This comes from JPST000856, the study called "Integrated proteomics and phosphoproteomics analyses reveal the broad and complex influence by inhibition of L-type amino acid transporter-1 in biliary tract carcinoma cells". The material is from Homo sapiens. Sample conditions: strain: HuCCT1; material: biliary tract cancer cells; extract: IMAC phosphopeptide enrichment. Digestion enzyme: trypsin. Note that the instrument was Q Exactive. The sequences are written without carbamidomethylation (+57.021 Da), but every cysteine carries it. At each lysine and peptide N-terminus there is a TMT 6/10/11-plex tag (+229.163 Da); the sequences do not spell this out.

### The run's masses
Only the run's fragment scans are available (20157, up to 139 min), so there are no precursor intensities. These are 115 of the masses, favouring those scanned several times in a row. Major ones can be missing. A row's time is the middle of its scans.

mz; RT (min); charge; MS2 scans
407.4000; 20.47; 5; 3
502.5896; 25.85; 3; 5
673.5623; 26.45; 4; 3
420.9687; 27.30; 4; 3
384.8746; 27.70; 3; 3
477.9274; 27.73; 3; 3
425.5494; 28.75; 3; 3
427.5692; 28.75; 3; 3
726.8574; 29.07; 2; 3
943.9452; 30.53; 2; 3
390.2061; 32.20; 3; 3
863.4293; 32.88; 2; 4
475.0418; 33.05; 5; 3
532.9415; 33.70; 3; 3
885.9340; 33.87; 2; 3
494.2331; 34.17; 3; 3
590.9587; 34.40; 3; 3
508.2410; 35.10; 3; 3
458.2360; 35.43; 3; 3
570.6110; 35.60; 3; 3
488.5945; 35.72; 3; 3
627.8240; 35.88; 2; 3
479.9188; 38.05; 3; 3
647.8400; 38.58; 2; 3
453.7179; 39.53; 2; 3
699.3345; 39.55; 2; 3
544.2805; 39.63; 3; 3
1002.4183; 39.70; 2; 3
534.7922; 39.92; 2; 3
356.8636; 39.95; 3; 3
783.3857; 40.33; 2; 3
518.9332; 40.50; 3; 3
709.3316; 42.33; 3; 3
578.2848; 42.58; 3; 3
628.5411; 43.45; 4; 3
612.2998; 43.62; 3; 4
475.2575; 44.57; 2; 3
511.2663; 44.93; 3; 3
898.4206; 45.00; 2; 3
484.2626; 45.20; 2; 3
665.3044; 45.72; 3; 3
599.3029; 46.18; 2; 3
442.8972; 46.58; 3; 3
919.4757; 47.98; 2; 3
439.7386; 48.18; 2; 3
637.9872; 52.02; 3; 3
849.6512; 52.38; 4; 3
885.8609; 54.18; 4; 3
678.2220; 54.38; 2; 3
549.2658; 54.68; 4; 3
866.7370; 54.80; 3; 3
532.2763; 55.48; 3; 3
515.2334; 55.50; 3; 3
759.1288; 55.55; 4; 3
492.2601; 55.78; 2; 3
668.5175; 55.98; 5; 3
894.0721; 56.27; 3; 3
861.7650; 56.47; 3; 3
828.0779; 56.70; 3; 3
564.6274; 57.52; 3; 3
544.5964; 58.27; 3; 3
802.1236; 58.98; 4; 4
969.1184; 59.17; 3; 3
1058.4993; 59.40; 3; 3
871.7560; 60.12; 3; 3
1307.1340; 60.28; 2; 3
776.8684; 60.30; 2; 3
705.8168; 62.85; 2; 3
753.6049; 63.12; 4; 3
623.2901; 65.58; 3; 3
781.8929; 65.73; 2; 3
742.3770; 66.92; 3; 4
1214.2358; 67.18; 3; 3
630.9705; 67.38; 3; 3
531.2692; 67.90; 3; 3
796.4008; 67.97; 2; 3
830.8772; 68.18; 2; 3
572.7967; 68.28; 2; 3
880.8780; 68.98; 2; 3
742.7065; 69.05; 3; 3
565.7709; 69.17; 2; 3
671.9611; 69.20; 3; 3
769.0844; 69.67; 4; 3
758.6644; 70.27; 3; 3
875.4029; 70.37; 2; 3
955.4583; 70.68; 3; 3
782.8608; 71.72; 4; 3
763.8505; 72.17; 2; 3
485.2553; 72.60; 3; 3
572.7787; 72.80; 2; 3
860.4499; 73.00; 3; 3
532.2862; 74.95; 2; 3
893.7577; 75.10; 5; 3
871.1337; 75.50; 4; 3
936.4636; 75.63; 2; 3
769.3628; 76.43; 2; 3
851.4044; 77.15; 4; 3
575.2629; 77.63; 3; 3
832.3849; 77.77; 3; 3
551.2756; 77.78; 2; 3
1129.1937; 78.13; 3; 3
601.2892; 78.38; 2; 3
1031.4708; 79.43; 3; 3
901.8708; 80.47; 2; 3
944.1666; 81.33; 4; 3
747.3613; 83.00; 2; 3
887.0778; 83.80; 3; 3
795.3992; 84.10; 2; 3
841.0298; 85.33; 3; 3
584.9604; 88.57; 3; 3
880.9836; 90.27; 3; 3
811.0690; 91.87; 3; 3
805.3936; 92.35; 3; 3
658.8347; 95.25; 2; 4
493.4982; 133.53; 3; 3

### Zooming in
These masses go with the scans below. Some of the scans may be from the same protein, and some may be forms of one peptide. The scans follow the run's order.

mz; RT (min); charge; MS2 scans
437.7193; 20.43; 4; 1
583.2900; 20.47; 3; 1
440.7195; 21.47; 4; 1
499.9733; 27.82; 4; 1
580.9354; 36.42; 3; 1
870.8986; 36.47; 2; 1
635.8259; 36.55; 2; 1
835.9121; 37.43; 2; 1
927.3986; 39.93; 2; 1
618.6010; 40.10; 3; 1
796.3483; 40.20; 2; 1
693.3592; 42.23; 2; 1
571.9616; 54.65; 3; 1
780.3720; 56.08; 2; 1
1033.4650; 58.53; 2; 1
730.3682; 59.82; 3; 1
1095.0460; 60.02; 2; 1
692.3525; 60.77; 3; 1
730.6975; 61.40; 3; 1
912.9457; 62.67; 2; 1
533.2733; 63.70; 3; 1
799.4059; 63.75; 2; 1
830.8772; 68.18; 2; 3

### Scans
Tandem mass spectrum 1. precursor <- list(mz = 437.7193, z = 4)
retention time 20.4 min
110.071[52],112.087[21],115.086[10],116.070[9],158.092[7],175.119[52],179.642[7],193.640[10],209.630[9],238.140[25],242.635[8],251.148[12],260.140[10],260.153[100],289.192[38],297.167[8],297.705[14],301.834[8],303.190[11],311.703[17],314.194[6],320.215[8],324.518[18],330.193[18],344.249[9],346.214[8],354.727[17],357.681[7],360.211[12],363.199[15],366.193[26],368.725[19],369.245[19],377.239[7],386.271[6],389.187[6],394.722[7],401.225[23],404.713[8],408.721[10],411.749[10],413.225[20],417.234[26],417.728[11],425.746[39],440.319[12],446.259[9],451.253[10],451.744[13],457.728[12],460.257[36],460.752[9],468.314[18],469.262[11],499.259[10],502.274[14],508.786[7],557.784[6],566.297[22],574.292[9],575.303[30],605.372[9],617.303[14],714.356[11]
Top hit: RVHNNS[Phospho]PDTSRR [confident]
Source protein: BUD13 homolog (BUD13, Q9BRD0)
Matched peaks:
260.15 → y(4)++
110.07 → Imm-H
175.12 → y(1)
425.75 → b(5)++
460.26 → b(6)-H3PO4++
417.23 → b(5)-NH3++
366.19 → y(6)++
401.23 → y(3)-NH3
566.30 → b(8)-H3PO4++
112.09 → Imm-R-NH3
413.23 → p-H3PO4++++
368.73 → b(4)++
468.31 → b(2)-NH3
311.70 → b(3)++
502.27 → y(4)-NH3
617.30 → y(5)-NH3
457.73 → y(8)-H3PO4++
360.21 → b(4)-NH3++
251.15 → y(4)-H2O++
303.19 → b(3)-NH3++
714.36 → y(6)-NH3
193.64 → b(1)++
605.37 → b(3)-NH3
209.63 → y(3)++
357.68 → y(6)-NH3++
158.09 → y(1)-NH3
508.79 → b(7)-H3PO4++
386.27 → b(1)
314.19 → y(2)-NH3

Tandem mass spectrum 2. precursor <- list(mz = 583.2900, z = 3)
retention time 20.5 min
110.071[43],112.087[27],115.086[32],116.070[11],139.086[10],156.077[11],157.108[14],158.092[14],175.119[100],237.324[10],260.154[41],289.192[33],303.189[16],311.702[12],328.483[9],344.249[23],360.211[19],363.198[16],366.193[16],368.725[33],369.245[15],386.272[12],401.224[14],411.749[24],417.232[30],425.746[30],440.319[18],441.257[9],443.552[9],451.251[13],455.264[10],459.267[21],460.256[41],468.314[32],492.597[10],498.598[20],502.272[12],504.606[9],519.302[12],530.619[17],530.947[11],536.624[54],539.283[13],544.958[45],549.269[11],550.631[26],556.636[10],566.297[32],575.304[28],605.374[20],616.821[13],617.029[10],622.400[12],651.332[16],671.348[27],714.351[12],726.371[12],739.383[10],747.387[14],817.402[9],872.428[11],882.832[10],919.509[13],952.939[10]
The same neutral mass as scan 1, in a different charge state and at about the same time. Shared peaks include scan 1's b(1), b(3)++, b(4)++, b(5)++, y(1), y(4)++ and y(6)++.
Top hit: RVHNNS[Phospho]PDTSRR [confident]
Source protein: BUD13 homolog (BUD13, Q9BRD0)
Matched peaks:
175.12 → y(1)
110.07 → Imm-H
260.15 → y(4)++
460.26 → b(6)-H3PO4++
368.73 → b(4)++
468.31 → b(2)-NH3
566.30 → b(8)-H3PO4++
425.75 → b(5)++
417.23 → b(5)-NH3++
112.09 → Imm-R-NH3
550.63 → p-H3PO4+++
605.37 → b(3)-NH3
360.21 → b(4)-NH3++
303.19 → b(3)-NH3++
366.19 → y(6)++
158.09 → y(1)-NH3
401.22 → y(3)-NH3
157.11 → y(1)-H2O
919.51 → b(6)-H3PO4
616.82 → b(9)-H3PO4++
386.27 → b(1)
519.30 → y(4)
311.70 → b(3)++
714.35 → y(6)-NH3
622.40 → b(3)
502.27 → y(4)-NH3

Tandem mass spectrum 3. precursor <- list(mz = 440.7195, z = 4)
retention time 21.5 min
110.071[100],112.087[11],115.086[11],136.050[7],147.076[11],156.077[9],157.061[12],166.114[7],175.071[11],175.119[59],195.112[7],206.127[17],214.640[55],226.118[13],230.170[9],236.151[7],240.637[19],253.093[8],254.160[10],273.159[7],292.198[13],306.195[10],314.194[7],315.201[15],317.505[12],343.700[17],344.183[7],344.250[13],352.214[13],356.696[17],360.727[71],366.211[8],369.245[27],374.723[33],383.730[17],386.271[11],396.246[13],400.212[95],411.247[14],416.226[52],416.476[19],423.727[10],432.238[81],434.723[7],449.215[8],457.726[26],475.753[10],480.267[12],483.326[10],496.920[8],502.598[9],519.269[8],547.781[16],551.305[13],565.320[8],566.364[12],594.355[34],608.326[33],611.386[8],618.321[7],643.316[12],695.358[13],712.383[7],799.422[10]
Top hit: RPQHNSSGAS[Phospho]PRR picked at isotope +1 [tentative]; or RPQHN[Deamidated]S[Phospho]SGASPRR [doubtful]
Source protein: BUD13 homolog (BUD13, Q9BRD0)
Matched peaks under the best match:
110.07 → Imm-H
400.21 → y(8)-H3PO4++
175.12 → y(1)
214.64 → y(3)++
594.36 → b(3)-NH3
374.72 → b(4)++
356.70 → y(7)-H3PO4++
206.13 → y(3)-NH3++
411.25 → y(3)-NH3
226.12 → internal PQ
157.06 → internal SS-H2O
112.09 → Imm-R-NH3
175.07 → internal SS
147.08 → internal SS-CO
386.27 → b(1)
306.20 → b(3)++
254.16 → internal PR
483.33 → b(2)
799.42 → y(8)-H3PO4
230.17 → whole tag
611.39 → b(3)
366.21 → b(4)-NH3++
166.11 → y(2)++
712.38 → y(7)-H3PO4
314.19 → y(2)-NH3

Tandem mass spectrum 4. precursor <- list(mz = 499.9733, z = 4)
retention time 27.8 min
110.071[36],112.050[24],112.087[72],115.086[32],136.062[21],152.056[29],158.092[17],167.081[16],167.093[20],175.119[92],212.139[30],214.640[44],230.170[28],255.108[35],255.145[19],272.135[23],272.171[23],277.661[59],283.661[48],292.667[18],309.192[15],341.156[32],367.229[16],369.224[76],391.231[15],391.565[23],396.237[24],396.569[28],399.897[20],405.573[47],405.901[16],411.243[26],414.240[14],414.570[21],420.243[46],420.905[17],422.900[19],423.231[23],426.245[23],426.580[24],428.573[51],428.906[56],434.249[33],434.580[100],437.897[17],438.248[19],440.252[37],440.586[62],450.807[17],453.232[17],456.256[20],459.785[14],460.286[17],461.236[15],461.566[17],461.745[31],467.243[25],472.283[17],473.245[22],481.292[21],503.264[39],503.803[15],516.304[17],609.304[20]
Top hit: HFRHDT[Phospho]PDSS[Phospho]PRR [fairly confident]; or HFRHDT[Phospho]PDS[Phospho]SPRR [doubtful]
Positional isomers that this scan does not fully resolve.
Source protein: BUD13 homolog (BUD13, Q9BRD0)
Matched peaks under the best match:
175.12 → y(1)
112.09 → Imm-R-NH3
214.64 → y(3)++
503.26 → b(6)-H3PO4++
110.07 → Imm-H
461.75 → b(5)++
230.17 → whole tag
411.24 → y(3)-NH3
609.30 → b(8)-H3PO4++
292.67 → y(5)-H3PO4++
453.23 → b(5)-NH3++
158.09 → y(1)-NH3
367.23 → b(1)

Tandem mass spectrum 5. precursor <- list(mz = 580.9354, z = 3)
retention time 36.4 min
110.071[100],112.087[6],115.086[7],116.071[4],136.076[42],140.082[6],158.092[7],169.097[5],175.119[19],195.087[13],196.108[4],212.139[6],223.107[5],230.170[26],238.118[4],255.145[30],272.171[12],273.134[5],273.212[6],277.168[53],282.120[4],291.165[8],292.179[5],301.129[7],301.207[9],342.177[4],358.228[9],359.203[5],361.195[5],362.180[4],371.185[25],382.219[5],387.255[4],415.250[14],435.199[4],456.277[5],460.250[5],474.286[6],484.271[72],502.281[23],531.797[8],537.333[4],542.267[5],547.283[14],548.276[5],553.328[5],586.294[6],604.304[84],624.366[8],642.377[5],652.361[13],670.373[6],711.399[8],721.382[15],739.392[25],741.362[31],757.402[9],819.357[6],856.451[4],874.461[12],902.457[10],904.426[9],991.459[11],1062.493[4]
Top hit: AGGS[Phospho]PASYHGSTSPR [confident]
Source protein: Isoform 2 of Epsin-2 (EPN2, O95208-2) (or a close relative)
Matched peaks:
110.07 → Imm-H
604.30 → y(6)
484.27 → b(4)-H3PO4
136.08 → Imm-Y
741.36 → y(7)
255.15 → y(2)-NH3
230.17 → whole tag
371.19 → y(7)++
739.39 → b(7)-H3PO4
175.12 → y(1)
547.28 → y(5)
415.25 → b(3)
652.36 → b(6)-H3PO4
195.09 → internal HG
272.17 → y(2)
991.46 → y(9)
902.46 → b(8)-H3PO4
904.43 → y(8)
301.21 → b(1)
358.23 → b(2)
301.13 → internal YH
158.09 → y(1)-NH3
273.21 → a(1)
586.29 → y(6)-H2O
819.36 → b(7)-H2O
112.09 → Imm-R-NH3
169.10 → internal PA
273.13 → internal YH-CO
359.20 → y(3)
548.28 → p-H3PO4+++
460.25 → y(4)
387.26 → a(3)
1062.49 → y(10)
282.12 → internal HGS
342.18 → y(3)-NH3
362.18 → y(7)-H2O++

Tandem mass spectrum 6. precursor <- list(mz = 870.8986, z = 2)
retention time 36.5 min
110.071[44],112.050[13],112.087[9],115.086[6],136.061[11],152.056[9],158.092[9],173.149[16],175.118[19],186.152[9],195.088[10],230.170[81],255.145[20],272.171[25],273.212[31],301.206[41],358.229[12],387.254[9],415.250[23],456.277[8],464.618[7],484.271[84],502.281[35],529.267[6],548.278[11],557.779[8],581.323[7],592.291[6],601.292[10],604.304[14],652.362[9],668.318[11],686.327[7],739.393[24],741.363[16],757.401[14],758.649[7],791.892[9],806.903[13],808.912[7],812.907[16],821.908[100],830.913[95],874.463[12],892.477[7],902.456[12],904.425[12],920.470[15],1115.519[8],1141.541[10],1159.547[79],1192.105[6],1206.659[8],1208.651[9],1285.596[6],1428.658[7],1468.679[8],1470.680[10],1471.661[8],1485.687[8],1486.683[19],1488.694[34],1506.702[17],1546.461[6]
The same neutral mass as scan 5, at another charge and at about the same time. Shared peaks include that scan's b(1), b(2), b(3), y(1), y(2), y(6), y(7) and y(8).
Top hit: AGGS[Phospho]PASYHGSTSPR [fairly confident]; or AGGSPAS[Phospho]YHGSTSPR [doubtful]
Positional isomers that this scan does not fully resolve.
Source protein: Isoform 2 of Epsin-2 (EPN2, O95208-2) (or a close relative)
Matched peaks under the best match:
821.91 → p-H3PO4++
484.27 → b(4)-H3PO4
230.17 → whole tag
1159.55 → y(11)
110.07 → Imm-H
301.21 → b(1)
273.21 → a(1)
272.17 → y(2)
739.39 → b(7)-H3PO4
415.25 → b(3)
255.15 → y(2)-NH3
175.12 → y(1)
741.36 → y(7)
604.30 → y(6)
358.23 → b(2)
902.46 → b(8)-H3PO4
904.43 → y(8)
195.09 → internal HG
1141.54 → y(11)-H2O
112.09 → Imm-R-NH3
387.25 → a(3)
158.09 → y(1)-NH3
652.36 → b(6)-H3PO4
581.32 → b(5)-H3PO4
686.33 → b(13)-H3PO4++
592.29 → b(11)-H3PO4++
529.27 → y(5)-H2O
1285.60 → y(13)-H3PO4

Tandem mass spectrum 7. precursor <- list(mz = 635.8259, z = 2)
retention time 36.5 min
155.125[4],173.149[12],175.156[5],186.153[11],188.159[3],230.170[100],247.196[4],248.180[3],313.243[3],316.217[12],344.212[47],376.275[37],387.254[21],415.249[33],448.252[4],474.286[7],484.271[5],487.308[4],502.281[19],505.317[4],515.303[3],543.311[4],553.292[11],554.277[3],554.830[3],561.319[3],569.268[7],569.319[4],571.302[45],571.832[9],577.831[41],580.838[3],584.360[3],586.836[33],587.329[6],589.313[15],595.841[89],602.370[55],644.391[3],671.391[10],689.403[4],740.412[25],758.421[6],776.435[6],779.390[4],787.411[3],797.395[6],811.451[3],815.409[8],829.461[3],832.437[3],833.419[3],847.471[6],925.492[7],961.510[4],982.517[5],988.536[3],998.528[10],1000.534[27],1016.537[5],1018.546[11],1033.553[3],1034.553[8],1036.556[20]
Top hit: NASS[Phospho]PEK [fairly confident]
Source protein: Targeting protein for Xklp2 (TPX2, Q9ULW0)
Matched peaks:
230.17 → whole tag
602.37 → y(3)
344.21 → b(1)
571.30 → b(4)-H3PO4
376.28 → y(1)
586.84 → p-H3PO4++
415.25 → b(2)
387.25 → a(2)
502.28 → b(3)
316.22 → a(1)
671.39 → y(4)-H3PO4
474.29 → a(3)
758.42 → y(5)-H3PO4
797.40 → b(6)-H3PO4
484.27 → b(3)-H2O
505.32 → y(2)
487.31 → y(2)-H2O
584.36 → y(3)-H2O
829.46 → y(6)-H3PO4

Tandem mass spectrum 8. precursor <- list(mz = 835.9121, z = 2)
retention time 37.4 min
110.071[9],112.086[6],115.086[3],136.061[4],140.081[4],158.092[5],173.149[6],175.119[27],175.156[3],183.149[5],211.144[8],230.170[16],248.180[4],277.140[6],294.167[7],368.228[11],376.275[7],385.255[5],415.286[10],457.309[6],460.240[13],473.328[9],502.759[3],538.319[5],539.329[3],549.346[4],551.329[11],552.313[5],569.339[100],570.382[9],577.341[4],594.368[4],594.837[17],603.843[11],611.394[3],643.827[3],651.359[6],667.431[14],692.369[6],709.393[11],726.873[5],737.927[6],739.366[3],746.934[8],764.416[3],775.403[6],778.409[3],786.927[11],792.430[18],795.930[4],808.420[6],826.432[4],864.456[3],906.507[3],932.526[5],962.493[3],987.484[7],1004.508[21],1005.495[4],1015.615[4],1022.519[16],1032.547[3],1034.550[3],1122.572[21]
Top hit: ARHDT[Phospho]PDPSPLR [confident]
Source protein: BUD13 homolog (BUD13, Q9BRD0)
Matched peaks:
569.34 → y(5)
175.12 → y(1)
1004.51 → b(7)-H3PO4
792.43 → b(5)-H3PO4
230.17 → whole tag
786.93 → p-H3PO4++
368.23 → y(3)-NH3
709.39 → b(4)
551.33 → y(5)-H2O
110.07 → Imm-H
211.14 → internal PL
294.17 → internal RH
112.09 → Imm-R-NH3
692.37 → b(4)-NH3
457.31 → b(2)
385.26 → y(3)
183.15 → internal PL-CO
552.31 → y(5)-NH3
158.09 → y(1)-NH3
577.34 → b(3)-NH3
594.37 → b(3)
864.46 → y(8)-H3PO4
502.76 → b(7)-H3PO4++

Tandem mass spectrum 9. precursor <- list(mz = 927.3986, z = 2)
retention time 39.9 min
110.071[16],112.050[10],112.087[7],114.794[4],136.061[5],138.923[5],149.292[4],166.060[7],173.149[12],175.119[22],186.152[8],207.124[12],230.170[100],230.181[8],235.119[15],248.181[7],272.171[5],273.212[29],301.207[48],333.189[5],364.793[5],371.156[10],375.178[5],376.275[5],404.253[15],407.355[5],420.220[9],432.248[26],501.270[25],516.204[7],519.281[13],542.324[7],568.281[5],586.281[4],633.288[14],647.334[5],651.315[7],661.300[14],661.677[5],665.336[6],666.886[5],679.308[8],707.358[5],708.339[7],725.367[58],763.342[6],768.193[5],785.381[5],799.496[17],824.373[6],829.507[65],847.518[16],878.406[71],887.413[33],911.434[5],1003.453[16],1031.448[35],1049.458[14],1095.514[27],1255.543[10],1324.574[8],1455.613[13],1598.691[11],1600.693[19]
Top hit: AMS[Phospho]CPSGEPHASTGR [leaning]; or AMSCPS[Phospho]GEPHASTGR [doubtful]
Positional isomers that this scan does not fully resolve.
Source protein: Exophilin-5 (EXPH5, Q8NEV8)
Matched peaks under the best match:
230.17 → whole tag
878.41 → p-H3PO4++
725.37 → y(7)
301.21 → b(1)
1031.45 → b(8)-H3PO4
273.21 → a(1)
1095.51 → y(11)
432.25 → b(2)
501.27 → b(3)-H3PO4
175.12 → y(1)
110.07 → Imm-H
235.12 → internal PH
404.25 → a(2)
661.30 → b(4)-H3PO4
633.29 → b(10)-H3PO4++
1455.61 → y(14)-H3PO4
207.12 → internal PH-CO
371.16 → internal PSGE
1255.54 → y(12)
420.22 → y(4)
1324.57 → y(13)-H3PO4
112.09 → Imm-R-NH3
708.34 → y(7)-NH3
911.43 → y(9)
707.36 → y(7)-H2O
333.19 → y(3)

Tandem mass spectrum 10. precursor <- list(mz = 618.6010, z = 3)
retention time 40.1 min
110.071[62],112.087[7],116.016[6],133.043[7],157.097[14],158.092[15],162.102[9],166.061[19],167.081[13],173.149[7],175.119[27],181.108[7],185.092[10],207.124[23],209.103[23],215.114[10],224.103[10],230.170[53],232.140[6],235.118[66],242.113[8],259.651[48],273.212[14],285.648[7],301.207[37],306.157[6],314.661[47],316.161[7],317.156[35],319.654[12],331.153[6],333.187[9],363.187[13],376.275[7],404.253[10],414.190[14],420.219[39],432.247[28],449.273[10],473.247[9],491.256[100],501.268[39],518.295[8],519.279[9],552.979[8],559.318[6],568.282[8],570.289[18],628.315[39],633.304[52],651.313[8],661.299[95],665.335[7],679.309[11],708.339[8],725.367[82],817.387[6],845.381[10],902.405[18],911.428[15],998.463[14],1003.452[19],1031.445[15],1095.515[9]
Top hit: AMS[Phospho]CPSGEPHASTGR [confident]
Source protein: Exophilin-5 (EXPH5, Q8NEV8)
Matched peaks:
491.26 → y(5)
661.30 → b(4)-H3PO4
725.37 → y(7)
235.12 → internal PH
110.07 → Imm-H
230.17 → whole tag
314.66 → y(6)++
501.27 → b(3)-H3PO4
420.22 → y(4)
628.32 → y(6)
301.21 → b(1)
432.25 → b(2)
175.12 → y(1)
209.10 → internal HA
207.12 → internal PH-CO
902.41 → b(7)-H3PO4
911.43 → y(9)
1031.45 → b(8)-H3PO4
158.09 → y(1)-NH3
998.46 → y(10)
273.21 → a(1)
157.10 → internal PS-CO
167.08 → internal PS-H2O
363.19 → y(7)++
224.10 → internal PSG-H2O
215.11 → y(2)-NH3
404.25 → a(2)
185.09 → internal PS
845.38 → b(6)-H3PO4
1095.52 → y(11)
333.19 → y(3)
473.25 → y(5)-H2O
242.11 → internal PSG
708.34 → y(7)-NH3
181.11 → internal HA-CO
133.04 → Imm-C(cam)
316.16 → y(3)-NH3
112.09 → Imm-R-NH3
306.16 → internal PHA
232.14 → y(2)

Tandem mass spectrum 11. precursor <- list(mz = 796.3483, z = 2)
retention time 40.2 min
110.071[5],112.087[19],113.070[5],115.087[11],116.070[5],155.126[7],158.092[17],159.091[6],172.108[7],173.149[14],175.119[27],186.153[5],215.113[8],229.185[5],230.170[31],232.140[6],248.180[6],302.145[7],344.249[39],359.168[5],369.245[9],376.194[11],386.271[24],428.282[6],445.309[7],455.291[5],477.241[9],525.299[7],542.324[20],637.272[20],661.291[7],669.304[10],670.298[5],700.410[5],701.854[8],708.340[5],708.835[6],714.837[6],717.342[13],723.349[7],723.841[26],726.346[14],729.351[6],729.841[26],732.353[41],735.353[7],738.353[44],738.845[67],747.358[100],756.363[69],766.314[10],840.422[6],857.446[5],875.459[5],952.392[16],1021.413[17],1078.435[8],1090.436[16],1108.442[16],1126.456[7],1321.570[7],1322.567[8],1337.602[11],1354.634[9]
Top hit: RSS[Phospho]WECTGSGR [fairly confident]; or RS[Phospho]SWECTGSGR [doubtful]
Positional isomers that this scan does not fully resolve.
Source protein: Exophilin-5 (EXPH5, Q8NEV8)
Matched peaks under the best match:
747.36 → p-H3PO4++
230.17 → whole tag
175.12 → y(1)
386.27 → b(1)
542.32 → b(3)-H3PO4
637.27 → y(6)
112.09 → Imm-R-NH3
158.09 → y(1)-NH3
1021.41 → y(9)-H3PO4
952.39 → y(8)
1108.44 → y(10)-H3PO4
376.19 → y(4)
766.31 → y(7)
477.24 → y(5)
215.11 → y(2)-NH3
302.15 → y(3)-NH3
445.31 → a(2)
232.14 → y(2)
159.09 → Imm-W
857.45 → b(5)-H3PO4
359.17 → y(4)-NH3
455.29 → b(2)-H2O

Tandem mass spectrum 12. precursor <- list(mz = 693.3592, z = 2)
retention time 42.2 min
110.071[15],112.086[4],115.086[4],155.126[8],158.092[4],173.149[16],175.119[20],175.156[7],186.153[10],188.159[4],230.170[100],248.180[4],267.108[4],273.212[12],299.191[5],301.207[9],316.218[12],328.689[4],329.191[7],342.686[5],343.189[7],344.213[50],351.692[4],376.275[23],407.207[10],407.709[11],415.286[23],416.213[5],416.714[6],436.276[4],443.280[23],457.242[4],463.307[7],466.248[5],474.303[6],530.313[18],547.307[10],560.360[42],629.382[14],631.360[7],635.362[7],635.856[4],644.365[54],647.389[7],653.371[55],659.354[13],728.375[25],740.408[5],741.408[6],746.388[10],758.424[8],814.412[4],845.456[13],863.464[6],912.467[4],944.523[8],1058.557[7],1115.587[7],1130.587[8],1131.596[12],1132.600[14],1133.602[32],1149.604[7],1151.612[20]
Top hit: NVSES[Phospho]PSK [confident]
Source protein: Exophilin-5 (EXPH5, Q8NEV8)
Matched peaks:
230.17 → whole tag
644.37 → p-H3PO4++
344.21 → b(1)
560.36 → y(3)
728.38 → b(5)-H3PO4
443.28 → b(2)
376.28 → y(1)
415.29 → a(2)
530.31 → b(3)
629.38 → y(4)-H3PO4
659.35 → b(4)
845.46 → y(6)-H3PO4
316.22 → a(1)
758.42 → y(5)-H3PO4
944.52 → y(7)-H3PO4
631.36 → a(4)
463.31 → y(2)
912.47 → b(7)-H3PO4

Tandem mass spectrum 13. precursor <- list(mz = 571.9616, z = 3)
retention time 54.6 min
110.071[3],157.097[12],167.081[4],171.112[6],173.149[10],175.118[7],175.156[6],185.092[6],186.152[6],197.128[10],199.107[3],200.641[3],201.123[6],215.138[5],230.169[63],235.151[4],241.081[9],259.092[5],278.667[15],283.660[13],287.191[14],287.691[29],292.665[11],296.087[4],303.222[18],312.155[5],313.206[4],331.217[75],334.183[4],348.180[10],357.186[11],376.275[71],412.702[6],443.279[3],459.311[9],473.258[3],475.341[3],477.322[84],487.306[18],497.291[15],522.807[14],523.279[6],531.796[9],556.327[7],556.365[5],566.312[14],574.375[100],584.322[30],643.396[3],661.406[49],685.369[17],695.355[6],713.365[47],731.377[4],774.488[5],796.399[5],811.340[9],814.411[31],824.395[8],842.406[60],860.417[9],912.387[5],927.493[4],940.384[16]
Top hit: TPS[Phospho]SEEISPTK [leaning]; or TPSS[Phospho]EEISPTK [doubtful]
Positional isomers that this scan does not fully resolve.
Source protein: RalA-binding protein 1 (RALBP1, Q15311)
Matched peaks under the best match:
574.38 → y(3)
477.32 → y(2)
331.22 → b(1)
376.28 → y(1)
230.17 → whole tag
842.41 → b(6)-H3PO4
661.41 → y(4)
713.37 → b(5)-H3PO4
584.32 → b(4)-H3PO4
287.69 → y(3)++
303.22 → a(1)
940.38 → b(6)
497.29 → b(3)-H3PO4
157.10 → internal SP-CO
459.31 → y(2)-H2O
811.34 → b(5)
241.08 → internal EE-H2O
185.09 → internal SP
171.11 → internal PT-CO
201.12 → internal IS
774.49 → y(5)
556.37 → y(3)-H2O
912.39 → a(6)
259.09 → internal EE
167.08 → internal SP-H2O
199.11 → internal PT
643.40 → y(4)-H2O

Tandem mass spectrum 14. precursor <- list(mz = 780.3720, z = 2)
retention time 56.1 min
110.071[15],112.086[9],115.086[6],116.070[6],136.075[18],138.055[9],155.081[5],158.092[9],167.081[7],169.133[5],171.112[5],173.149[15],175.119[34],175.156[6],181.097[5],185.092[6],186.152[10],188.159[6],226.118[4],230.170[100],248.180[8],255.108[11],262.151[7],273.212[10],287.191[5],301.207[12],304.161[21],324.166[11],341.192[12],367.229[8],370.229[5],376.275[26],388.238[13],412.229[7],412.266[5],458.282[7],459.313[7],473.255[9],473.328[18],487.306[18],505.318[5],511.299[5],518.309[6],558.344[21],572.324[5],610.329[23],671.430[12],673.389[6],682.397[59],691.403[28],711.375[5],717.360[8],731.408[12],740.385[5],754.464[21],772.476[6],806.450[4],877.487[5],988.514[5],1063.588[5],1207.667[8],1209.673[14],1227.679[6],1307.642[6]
Top hit: ASVALT[Phospho]PTAPS[Phospho]R [fairly confident]; or ASVALT[Phospho]PT[Phospho]APSR [doubtful]; or ASVALTPT[Phospho]APS[Phospho]R [doubtful]
Positional isomers that this scan does not fully resolve.
Source protein: Protein ITPRID2 (ITPRID2, P28290)
Matched peaks under the best match:
230.17 → whole tag
175.12 → y(1)
610.33 → y(6)-H3PO4
754.46 → b(6)-H3PO4
558.34 → b(4)
487.31 → b(3)
388.24 → b(2)
341.19 → y(3)-H3PO4
671.43 → b(5)
301.21 → b(1)
273.21 → a(1)
158.09 → y(1)-NH3
112.09 → Imm-R-NH3
412.23 → y(4)-H3PO4
459.31 → a(3)
370.23 → b(2)-H2O

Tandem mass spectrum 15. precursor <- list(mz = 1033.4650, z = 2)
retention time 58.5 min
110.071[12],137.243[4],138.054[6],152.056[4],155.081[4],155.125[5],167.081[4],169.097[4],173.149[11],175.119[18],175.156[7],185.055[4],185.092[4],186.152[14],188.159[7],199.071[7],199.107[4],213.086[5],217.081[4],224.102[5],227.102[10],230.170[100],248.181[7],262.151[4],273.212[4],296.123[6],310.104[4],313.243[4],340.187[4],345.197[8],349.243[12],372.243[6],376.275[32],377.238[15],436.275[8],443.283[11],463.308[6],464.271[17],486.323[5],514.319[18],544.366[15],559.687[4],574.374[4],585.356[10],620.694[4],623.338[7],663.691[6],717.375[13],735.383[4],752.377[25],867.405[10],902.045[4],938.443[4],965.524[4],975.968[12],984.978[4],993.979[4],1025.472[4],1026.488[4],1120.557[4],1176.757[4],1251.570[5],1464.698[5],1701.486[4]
Top hit: FSPSSPES[Phospho]AN[Deamidated]ECSK [fairly confident]
Source protein: Exophilin-5 (EXPH5, Q8NEV8)
Matched peaks:
230.17 → whole tag
376.28 → y(1)
752.38 → y(4)
464.27 → b(2)
377.24 → b(1)
717.38 → b(5)-H2O
349.24 → a(1)
867.41 → y(5)
436.28 → a(2)
623.34 → y(3)
463.31 → y(2)
938.44 → y(6)
735.38 → b(5)

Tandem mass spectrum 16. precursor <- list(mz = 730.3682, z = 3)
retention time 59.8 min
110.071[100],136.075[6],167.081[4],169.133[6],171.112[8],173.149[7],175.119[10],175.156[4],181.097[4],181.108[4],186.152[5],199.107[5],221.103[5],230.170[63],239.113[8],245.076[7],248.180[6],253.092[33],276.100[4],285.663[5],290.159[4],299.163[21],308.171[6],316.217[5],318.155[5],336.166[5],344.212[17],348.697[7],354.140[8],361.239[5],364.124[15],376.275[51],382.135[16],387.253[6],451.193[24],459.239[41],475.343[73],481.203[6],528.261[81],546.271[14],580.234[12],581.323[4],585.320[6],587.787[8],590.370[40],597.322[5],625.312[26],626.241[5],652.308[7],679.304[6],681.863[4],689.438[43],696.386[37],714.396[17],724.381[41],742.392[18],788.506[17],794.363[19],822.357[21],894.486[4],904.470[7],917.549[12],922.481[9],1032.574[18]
Top hit: NDS[Phospho]PVPTHDEVVDVK [fairly confident]
Source protein: Exophilin-5 (EXPH5, Q8NEV8)
Matched peaks:
110.07 → Imm-H
528.26 → b(3)-H3PO4
475.34 → y(2)
230.17 → whole tag
376.28 → y(1)
689.44 → y(4)
459.24 → b(2)
724.38 → b(5)-H3PO4
590.37 → y(3)
253.09 → internal HD
625.31 → b(4)-H3PO4
451.19 → internal PTHD
822.36 → b(5)
794.36 → a(5)
1032.57 → y(7)
344.21 → b(1)
788.51 → y(5)
382.14 → internal HDE
364.12 → internal S[Phospho]PV
917.55 → y(6)
580.23 → internal PTHDE
922.48 → b(7)-H3PO4
239.11 → internal TH
354.14 → internal THD
587.79 → b(9)-H3PO4++
171.11 → internal PT-CO
245.08 → internal DE
652.31 → b(10)-H3PO4++
481.20 → internal HDEV
585.32 → y(8)++
679.30 → internal PTHDEV
316.22 → a(1)
199.11 → internal PT
318.16 → internal PTH-H2O
336.17 → internal PTH
221.10 → internal TH-H2O
626.24 → b(3)
181.10 → internal PT-H2O

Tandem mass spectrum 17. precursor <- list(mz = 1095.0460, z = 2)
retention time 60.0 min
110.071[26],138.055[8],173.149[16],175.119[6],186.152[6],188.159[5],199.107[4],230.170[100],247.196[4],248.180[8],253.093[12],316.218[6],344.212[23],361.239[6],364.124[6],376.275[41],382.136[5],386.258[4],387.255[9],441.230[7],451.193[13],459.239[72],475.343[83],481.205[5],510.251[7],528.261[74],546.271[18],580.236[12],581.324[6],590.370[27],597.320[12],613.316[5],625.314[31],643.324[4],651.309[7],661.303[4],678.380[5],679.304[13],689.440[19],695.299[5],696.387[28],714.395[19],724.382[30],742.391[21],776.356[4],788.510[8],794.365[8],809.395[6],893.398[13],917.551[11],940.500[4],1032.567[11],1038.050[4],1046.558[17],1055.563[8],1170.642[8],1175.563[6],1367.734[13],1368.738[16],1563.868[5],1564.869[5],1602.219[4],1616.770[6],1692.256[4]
Same neutral mass as scan 16, at another charge and at about the same time. Shared peaks include that scan's b(2), y(1), y(2), y(3), y(4), y(5), y(6) and y(7).
Top hit: NDS[Phospho]PVPTHDEVVDVK [leaning]; or NDSPVPT[Phospho]HDEVVDVK [doubtful]
Positional isomers that this scan does not fully resolve.
Source protein: Exophilin-5 (EXPH5, Q8NEV8)
Matched peaks under the best match:
230.17 → whole tag
475.34 → y(2)
528.26 → b(3)-H3PO4
459.24 → b(2)
376.28 → y(1)
625.31 → b(4)-H3PO4
724.38 → b(5)-H3PO4
590.37 → y(3)
110.07 → Imm-H
344.21 → b(1)
689.44 → y(4)
1368.74 → y(10) isotope
679.30 → internal PTHDEV
451.19 → internal PTHD
1367.73 → y(10)
580.24 → internal PTHDE
253.09 → internal HD
917.55 → y(6)
1032.57 → y(7)
788.51 → y(5)
441.23 → b(2)-H2O
364.12 → internal S[Phospho]PV
316.22 → a(1)
1616.77 → b(13)-H3PO4
1564.87 → y(12) isotope
382.14 → internal HDE
481.21 → internal HDEV
1563.87 → y(12)
199.11 → internal PT

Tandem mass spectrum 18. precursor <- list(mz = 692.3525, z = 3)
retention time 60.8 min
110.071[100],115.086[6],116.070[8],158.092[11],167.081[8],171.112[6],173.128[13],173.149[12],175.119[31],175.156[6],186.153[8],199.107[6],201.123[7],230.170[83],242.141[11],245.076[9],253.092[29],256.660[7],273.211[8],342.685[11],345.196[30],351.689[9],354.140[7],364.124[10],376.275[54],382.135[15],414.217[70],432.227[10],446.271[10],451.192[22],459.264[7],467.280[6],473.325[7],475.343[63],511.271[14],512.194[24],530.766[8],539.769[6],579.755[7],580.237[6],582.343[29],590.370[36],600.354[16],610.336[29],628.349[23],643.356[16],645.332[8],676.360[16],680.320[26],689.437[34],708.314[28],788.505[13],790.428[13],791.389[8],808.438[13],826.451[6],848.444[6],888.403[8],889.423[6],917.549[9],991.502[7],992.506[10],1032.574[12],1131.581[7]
Against scan 16, this peptide measures about 114.05 Da lighter. Recurring here: that scan's y(1), y(2), y(3), y(4), y(5), y(6) and y(7). Shifted by that mass: scan 16's b(2) to 345.20 (b(1) here), b(3) to 512.19 (b(2) here), b(5) to 708.31 (b(4) here).
Top hit: DS[Phospho]PVPTHDEVVDVK [confident]
Source protein: Exophilin-5 (EXPH5, Q8NEV8)
Matched peaks:
110.07 → Imm-H
230.17 → whole tag
414.22 → b(2)-H3PO4
475.34 → y(2)
376.28 → y(1)
590.37 → y(3)
689.44 → y(4)
345.20 → b(1)
253.09 → internal HD
610.34 → b(4)-H3PO4
708.31 → b(4)
680.32 → a(4)
512.19 → b(2)
451.19 → internal PTHD
382.14 → internal HDE
511.27 → b(3)-H3PO4
808.44 → b(6)-H3PO4
788.51 → y(5)
1032.57 → y(7)
364.12 → internal S[Phospho]PV
245.08 → internal DE
917.55 → y(6)
888.40 → b(6)-H2O
530.77 → b(8)-H3PO4++
579.76 → b(8)++
354.14 → internal THD
580.24 → internal PTHDE
199.11 → internal PT
171.11 → internal PT-CO

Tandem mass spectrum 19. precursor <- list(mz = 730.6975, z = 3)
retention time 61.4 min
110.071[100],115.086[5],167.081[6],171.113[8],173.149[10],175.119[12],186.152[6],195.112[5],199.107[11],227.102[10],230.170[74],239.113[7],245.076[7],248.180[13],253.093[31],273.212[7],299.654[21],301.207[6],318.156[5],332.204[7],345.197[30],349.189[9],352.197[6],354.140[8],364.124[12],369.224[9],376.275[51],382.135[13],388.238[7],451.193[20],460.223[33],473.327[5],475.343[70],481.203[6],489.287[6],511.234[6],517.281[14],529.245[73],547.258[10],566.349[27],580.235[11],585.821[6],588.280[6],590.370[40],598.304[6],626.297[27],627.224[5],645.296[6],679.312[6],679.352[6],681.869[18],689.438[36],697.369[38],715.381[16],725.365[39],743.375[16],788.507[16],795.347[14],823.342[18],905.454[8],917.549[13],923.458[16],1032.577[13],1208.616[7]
Relative to scan 16, this peptide measures about 0.99 Da heavier. Recurring here: scan 16's y(1), y(2), y(3), y(4), y(5), y(6) and y(7). Shifted by that mass: scan 16's b(1) to 345.20, b(2) to 460.22, b(3) to 627.22, b(5) to 823.34.
Top hit: N[Deamidated]DS[Phospho]PVPTHDEVVDVK [fairly confident]
Source protein: Exophilin-5 (EXPH5, Q8NEV8)
Matched peaks:
110.07 → Imm-H
230.17 → whole tag
529.25 → b(3)-H3PO4
475.34 → y(2)
376.28 → y(1)
590.37 → y(3)
725.37 → b(5)-H3PO4
689.44 → y(4)
460.22 → b(2)
253.09 → internal HD
345.20 → b(1)
626.30 → b(4)-H3PO4
451.19 → internal PTHD
823.34 → b(5)
788.51 → y(5)
795.35 → a(5)
382.14 → internal HDE
1032.58 → y(7)
917.55 → y(6)
364.12 → internal S[Phospho]PV
199.11 → internal PT
580.24 → internal PTHDE
171.11 → internal PT-CO
354.14 → internal THD
245.08 → internal DE
239.11 → internal TH
588.28 → b(9)-H3PO4++
481.20 → internal HDEV
627.22 → b(3)

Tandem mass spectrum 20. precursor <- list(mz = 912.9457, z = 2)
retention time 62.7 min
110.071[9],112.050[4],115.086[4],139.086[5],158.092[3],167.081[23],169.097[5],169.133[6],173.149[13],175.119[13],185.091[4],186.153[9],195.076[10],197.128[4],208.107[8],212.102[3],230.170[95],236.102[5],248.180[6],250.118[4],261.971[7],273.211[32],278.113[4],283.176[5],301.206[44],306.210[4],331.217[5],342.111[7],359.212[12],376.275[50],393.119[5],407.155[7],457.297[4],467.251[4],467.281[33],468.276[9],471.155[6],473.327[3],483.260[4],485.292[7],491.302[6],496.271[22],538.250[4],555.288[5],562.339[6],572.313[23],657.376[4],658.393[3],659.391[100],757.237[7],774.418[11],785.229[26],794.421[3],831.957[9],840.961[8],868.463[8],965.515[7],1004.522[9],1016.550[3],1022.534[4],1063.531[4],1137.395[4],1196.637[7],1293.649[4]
Top hit: APS[Phospho]PM[Oxidation]EIDPADK [confident]
Source protein: Exophilin-5 (EXPH5, Q8NEV8)
Matched peaks:
659.39 → y(4)
230.17 → whole tag
376.28 → y(1)
301.21 → b(1)
467.28 → b(3)-H3PO4
273.21 → a(1)
774.42 → y(5)
1196.64 → y(9)-CH4SO
562.34 → y(3)
491.30 → y(2)
1016.55 → y(7)

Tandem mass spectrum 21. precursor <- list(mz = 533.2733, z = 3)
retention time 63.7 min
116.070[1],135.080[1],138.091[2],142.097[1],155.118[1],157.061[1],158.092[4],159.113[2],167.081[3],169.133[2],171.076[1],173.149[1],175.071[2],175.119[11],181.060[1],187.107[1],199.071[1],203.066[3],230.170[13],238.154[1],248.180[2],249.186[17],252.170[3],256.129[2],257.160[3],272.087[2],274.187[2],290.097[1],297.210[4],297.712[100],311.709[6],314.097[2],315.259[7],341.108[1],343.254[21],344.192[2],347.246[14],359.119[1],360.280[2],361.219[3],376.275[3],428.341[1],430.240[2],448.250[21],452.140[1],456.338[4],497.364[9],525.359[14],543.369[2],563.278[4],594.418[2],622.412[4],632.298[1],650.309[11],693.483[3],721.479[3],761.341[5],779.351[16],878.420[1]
Top hit: IIS[Phospho]PVESDSSVR [confident]
Source protein: Exophilin-5 (EXPH5, Q8NEV8)
Matched peaks:
448.25 → y(4)
343.25 → b(1)
779.35 → y(7)
525.36 → b(3)-H3PO4
230.17 → whole tag
650.31 → y(6)
175.12 → y(1)
315.26 → a(1)
761.34 → y(7)-H2O
622.41 → b(4)-H3PO4
456.34 → b(2)
563.28 → y(5)
158.09 → y(1)-NH3
361.22 → y(3)
721.48 → b(5)-H3PO4
257.16 → y(2)-NH3
274.19 → y(2)
272.09 → internal SDS-H2O
344.19 → y(3)-NH3
430.24 → y(4)-H2O
878.42 → y(8)
428.34 → a(2)
290.10 → internal SDS
632.30 → y(6)-H2O

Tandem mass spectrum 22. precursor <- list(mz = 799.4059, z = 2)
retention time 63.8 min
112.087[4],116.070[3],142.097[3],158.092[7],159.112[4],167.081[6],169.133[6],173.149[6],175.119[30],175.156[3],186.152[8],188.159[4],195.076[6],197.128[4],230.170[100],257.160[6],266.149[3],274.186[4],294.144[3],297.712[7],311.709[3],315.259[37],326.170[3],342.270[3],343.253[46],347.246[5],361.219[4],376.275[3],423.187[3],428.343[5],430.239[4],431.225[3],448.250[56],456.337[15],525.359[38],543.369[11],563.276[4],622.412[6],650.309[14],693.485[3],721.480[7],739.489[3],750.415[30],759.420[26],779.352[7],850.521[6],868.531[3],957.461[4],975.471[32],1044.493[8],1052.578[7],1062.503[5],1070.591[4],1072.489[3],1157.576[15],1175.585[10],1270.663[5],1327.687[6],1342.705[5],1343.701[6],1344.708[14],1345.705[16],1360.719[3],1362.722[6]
The same neutral mass as scan 21, in a different charge state and at about the same time. Recurring here: that scan's b(2), y(1), y(2), y(3), y(4), y(5), y(6) and y(7).
Top hit: IIS[Phospho]PVESDSSVR [confident]
Source protein: Exophilin-5 (EXPH5, Q8NEV8)
Matched peaks:
230.17 → whole tag
448.25 → y(4)
343.25 → b(1)
525.36 → b(3)-H3PO4
315.26 → a(1)
975.47 → y(9)
175.12 → y(1)
750.42 → p-H3PO4++
1157.58 → y(11)-H3PO4
456.34 → b(2)
650.31 → y(6)
1044.49 → y(10)-H3PO4
1052.58 → b(8)-H3PO4
158.09 → y(1)-NH3
721.48 → b(5)-H3PO4
779.35 → y(7)
257.16 → y(2)-NH3
169.13 → internal PV-CO
622.41 → b(4)-H3PO4
850.52 → b(6)-H3PO4
428.34 → a(2)
430.24 → y(4)-H2O
563.28 → y(5)
957.46 → y(9)-H2O
197.13 → internal PV
274.19 → y(2)
361.22 → y(3)
112.09 → Imm-R-NH3
431.23 → y(4)-NH3
326.17 → internal PVE

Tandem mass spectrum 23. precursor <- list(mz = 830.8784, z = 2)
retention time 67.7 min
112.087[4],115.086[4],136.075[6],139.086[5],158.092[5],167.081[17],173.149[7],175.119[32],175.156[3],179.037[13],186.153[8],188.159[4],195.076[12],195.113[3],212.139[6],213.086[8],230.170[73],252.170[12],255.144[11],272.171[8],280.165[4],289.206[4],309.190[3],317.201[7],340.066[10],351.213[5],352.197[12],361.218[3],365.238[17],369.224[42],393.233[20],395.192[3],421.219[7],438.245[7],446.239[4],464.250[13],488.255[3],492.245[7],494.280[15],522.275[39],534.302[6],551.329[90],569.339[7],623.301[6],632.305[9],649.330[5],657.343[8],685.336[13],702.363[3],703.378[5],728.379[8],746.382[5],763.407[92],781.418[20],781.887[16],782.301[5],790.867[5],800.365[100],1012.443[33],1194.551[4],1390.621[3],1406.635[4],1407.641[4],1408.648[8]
Top hit: YEYDPDIS[Phospho]PPR [confident]
Source protein: BUD13 homolog (BUD13, Q9BRD0)
Matched peaks:
800.37 → b(4)
763.41 → y(7)-H3PO4
551.33 → y(5)-H3PO4
230.17 → whole tag
369.22 → y(3)
522.28 → b(2)
1012.44 → b(6)
175.12 → y(1)
393.23 → b(1)
365.24 → a(1)
781.89 → p-H3PO4++
494.28 → a(2)
685.34 → b(3)
352.20 → y(3)-NH3
255.14 → y(2)-NH3
657.34 → a(3)
213.09 → internal DP
272.17 → y(2)
438.25 → y(4)-H3PO4
136.08 → Imm-Y
351.21 → y(3)-H2O
158.09 → y(1)-NH3
112.09 → Imm-R-NH3
1194.55 → b(8)-H3PO4
195.11 → internal PP

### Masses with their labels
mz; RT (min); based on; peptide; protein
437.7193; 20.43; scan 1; RVHNNS[Phospho]PDTSRR; BUD13
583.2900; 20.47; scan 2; RVHNNS[Phospho]PDTSRR; BUD13
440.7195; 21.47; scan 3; RPQHNSSGAS[Phospho]PRR picked at isotope +1 (modification uncertain); BUD13
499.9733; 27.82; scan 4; HFRHDT[Phospho]PDSS[Phospho]PRR (site uncertain); BUD13
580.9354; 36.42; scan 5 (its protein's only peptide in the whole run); AGGS[Phospho]PASYHGSTSPR; EPN2 (or a close relative) (rests on one peptide)
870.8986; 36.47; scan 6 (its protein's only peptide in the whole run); AGGS[Phospho]PASYHGSTSPR (site uncertain); EPN2 (or a close relative) (rests on one peptide)
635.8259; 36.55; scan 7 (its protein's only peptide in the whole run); NASS[Phospho]PEK; TPX2 (rests on one peptide)
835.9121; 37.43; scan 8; ARHDT[Phospho]PDPSPLR; BUD13
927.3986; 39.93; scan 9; AMS[Phospho]CPSGEPHASTGR (site uncertain); EXPH5
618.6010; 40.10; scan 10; AMS[Phospho]CPSGEPHASTGR; EXPH5
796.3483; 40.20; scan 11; RSS[Phospho]WECTGSGR (site uncertain); EXPH5
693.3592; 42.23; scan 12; NVSES[Phospho]PSK; EXPH5
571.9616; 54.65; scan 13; TPS[Phospho]SEEISPTK (site uncertain); RALBP1
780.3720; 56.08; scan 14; ASVALT[Phospho]PTAPS[Phospho]R (site uncertain); ITPRID2
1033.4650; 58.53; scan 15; FSPSSPES[Phospho]AN[Deamidated]ECSK; EXPH5
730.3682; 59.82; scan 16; NDS[Phospho]PVPTHDEVVDVK; EXPH5
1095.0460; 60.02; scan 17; NDS[Phospho]PVPTHDEVVDVK (site uncertain); EXPH5
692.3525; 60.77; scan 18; DS[Phospho]PVPTHDEVVDVK; EXPH5
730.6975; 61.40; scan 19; N[Deamidated]DS[Phospho]PVPTHDEVVDVK; EXPH5
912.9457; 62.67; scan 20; APS[Phospho]PM[Oxidation]EIDPADK; EXPH5
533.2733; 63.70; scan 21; IIS[Phospho]PVESDSSVR; EXPH5
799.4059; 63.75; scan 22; IIS[Phospho]PVESDSSVR; EXPH5
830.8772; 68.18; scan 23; YEYDPDIS[Phospho]PPR; BUD13

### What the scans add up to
- Scans 1, 2, 3, 4, 8 and 23: 5 peptides of BUD13 homolog (BUD13, Q9BRD0). These scans cover residues 118-130, 155-166, 205-217, 243-254 and 318-328 of its 619 residues.
- Scans 9, 10, 11, 12, 15, 16, 17, 18, 19, 20, 21 and 22: 8 peptides of Exophilin-5 (EXPH5, Q8NEV8). These scans cover residues 391-402, 946-960, 1070-1083, 1122-1136, 1160-1171, 1442-1452 and 1705-1712 of its 1989 residues.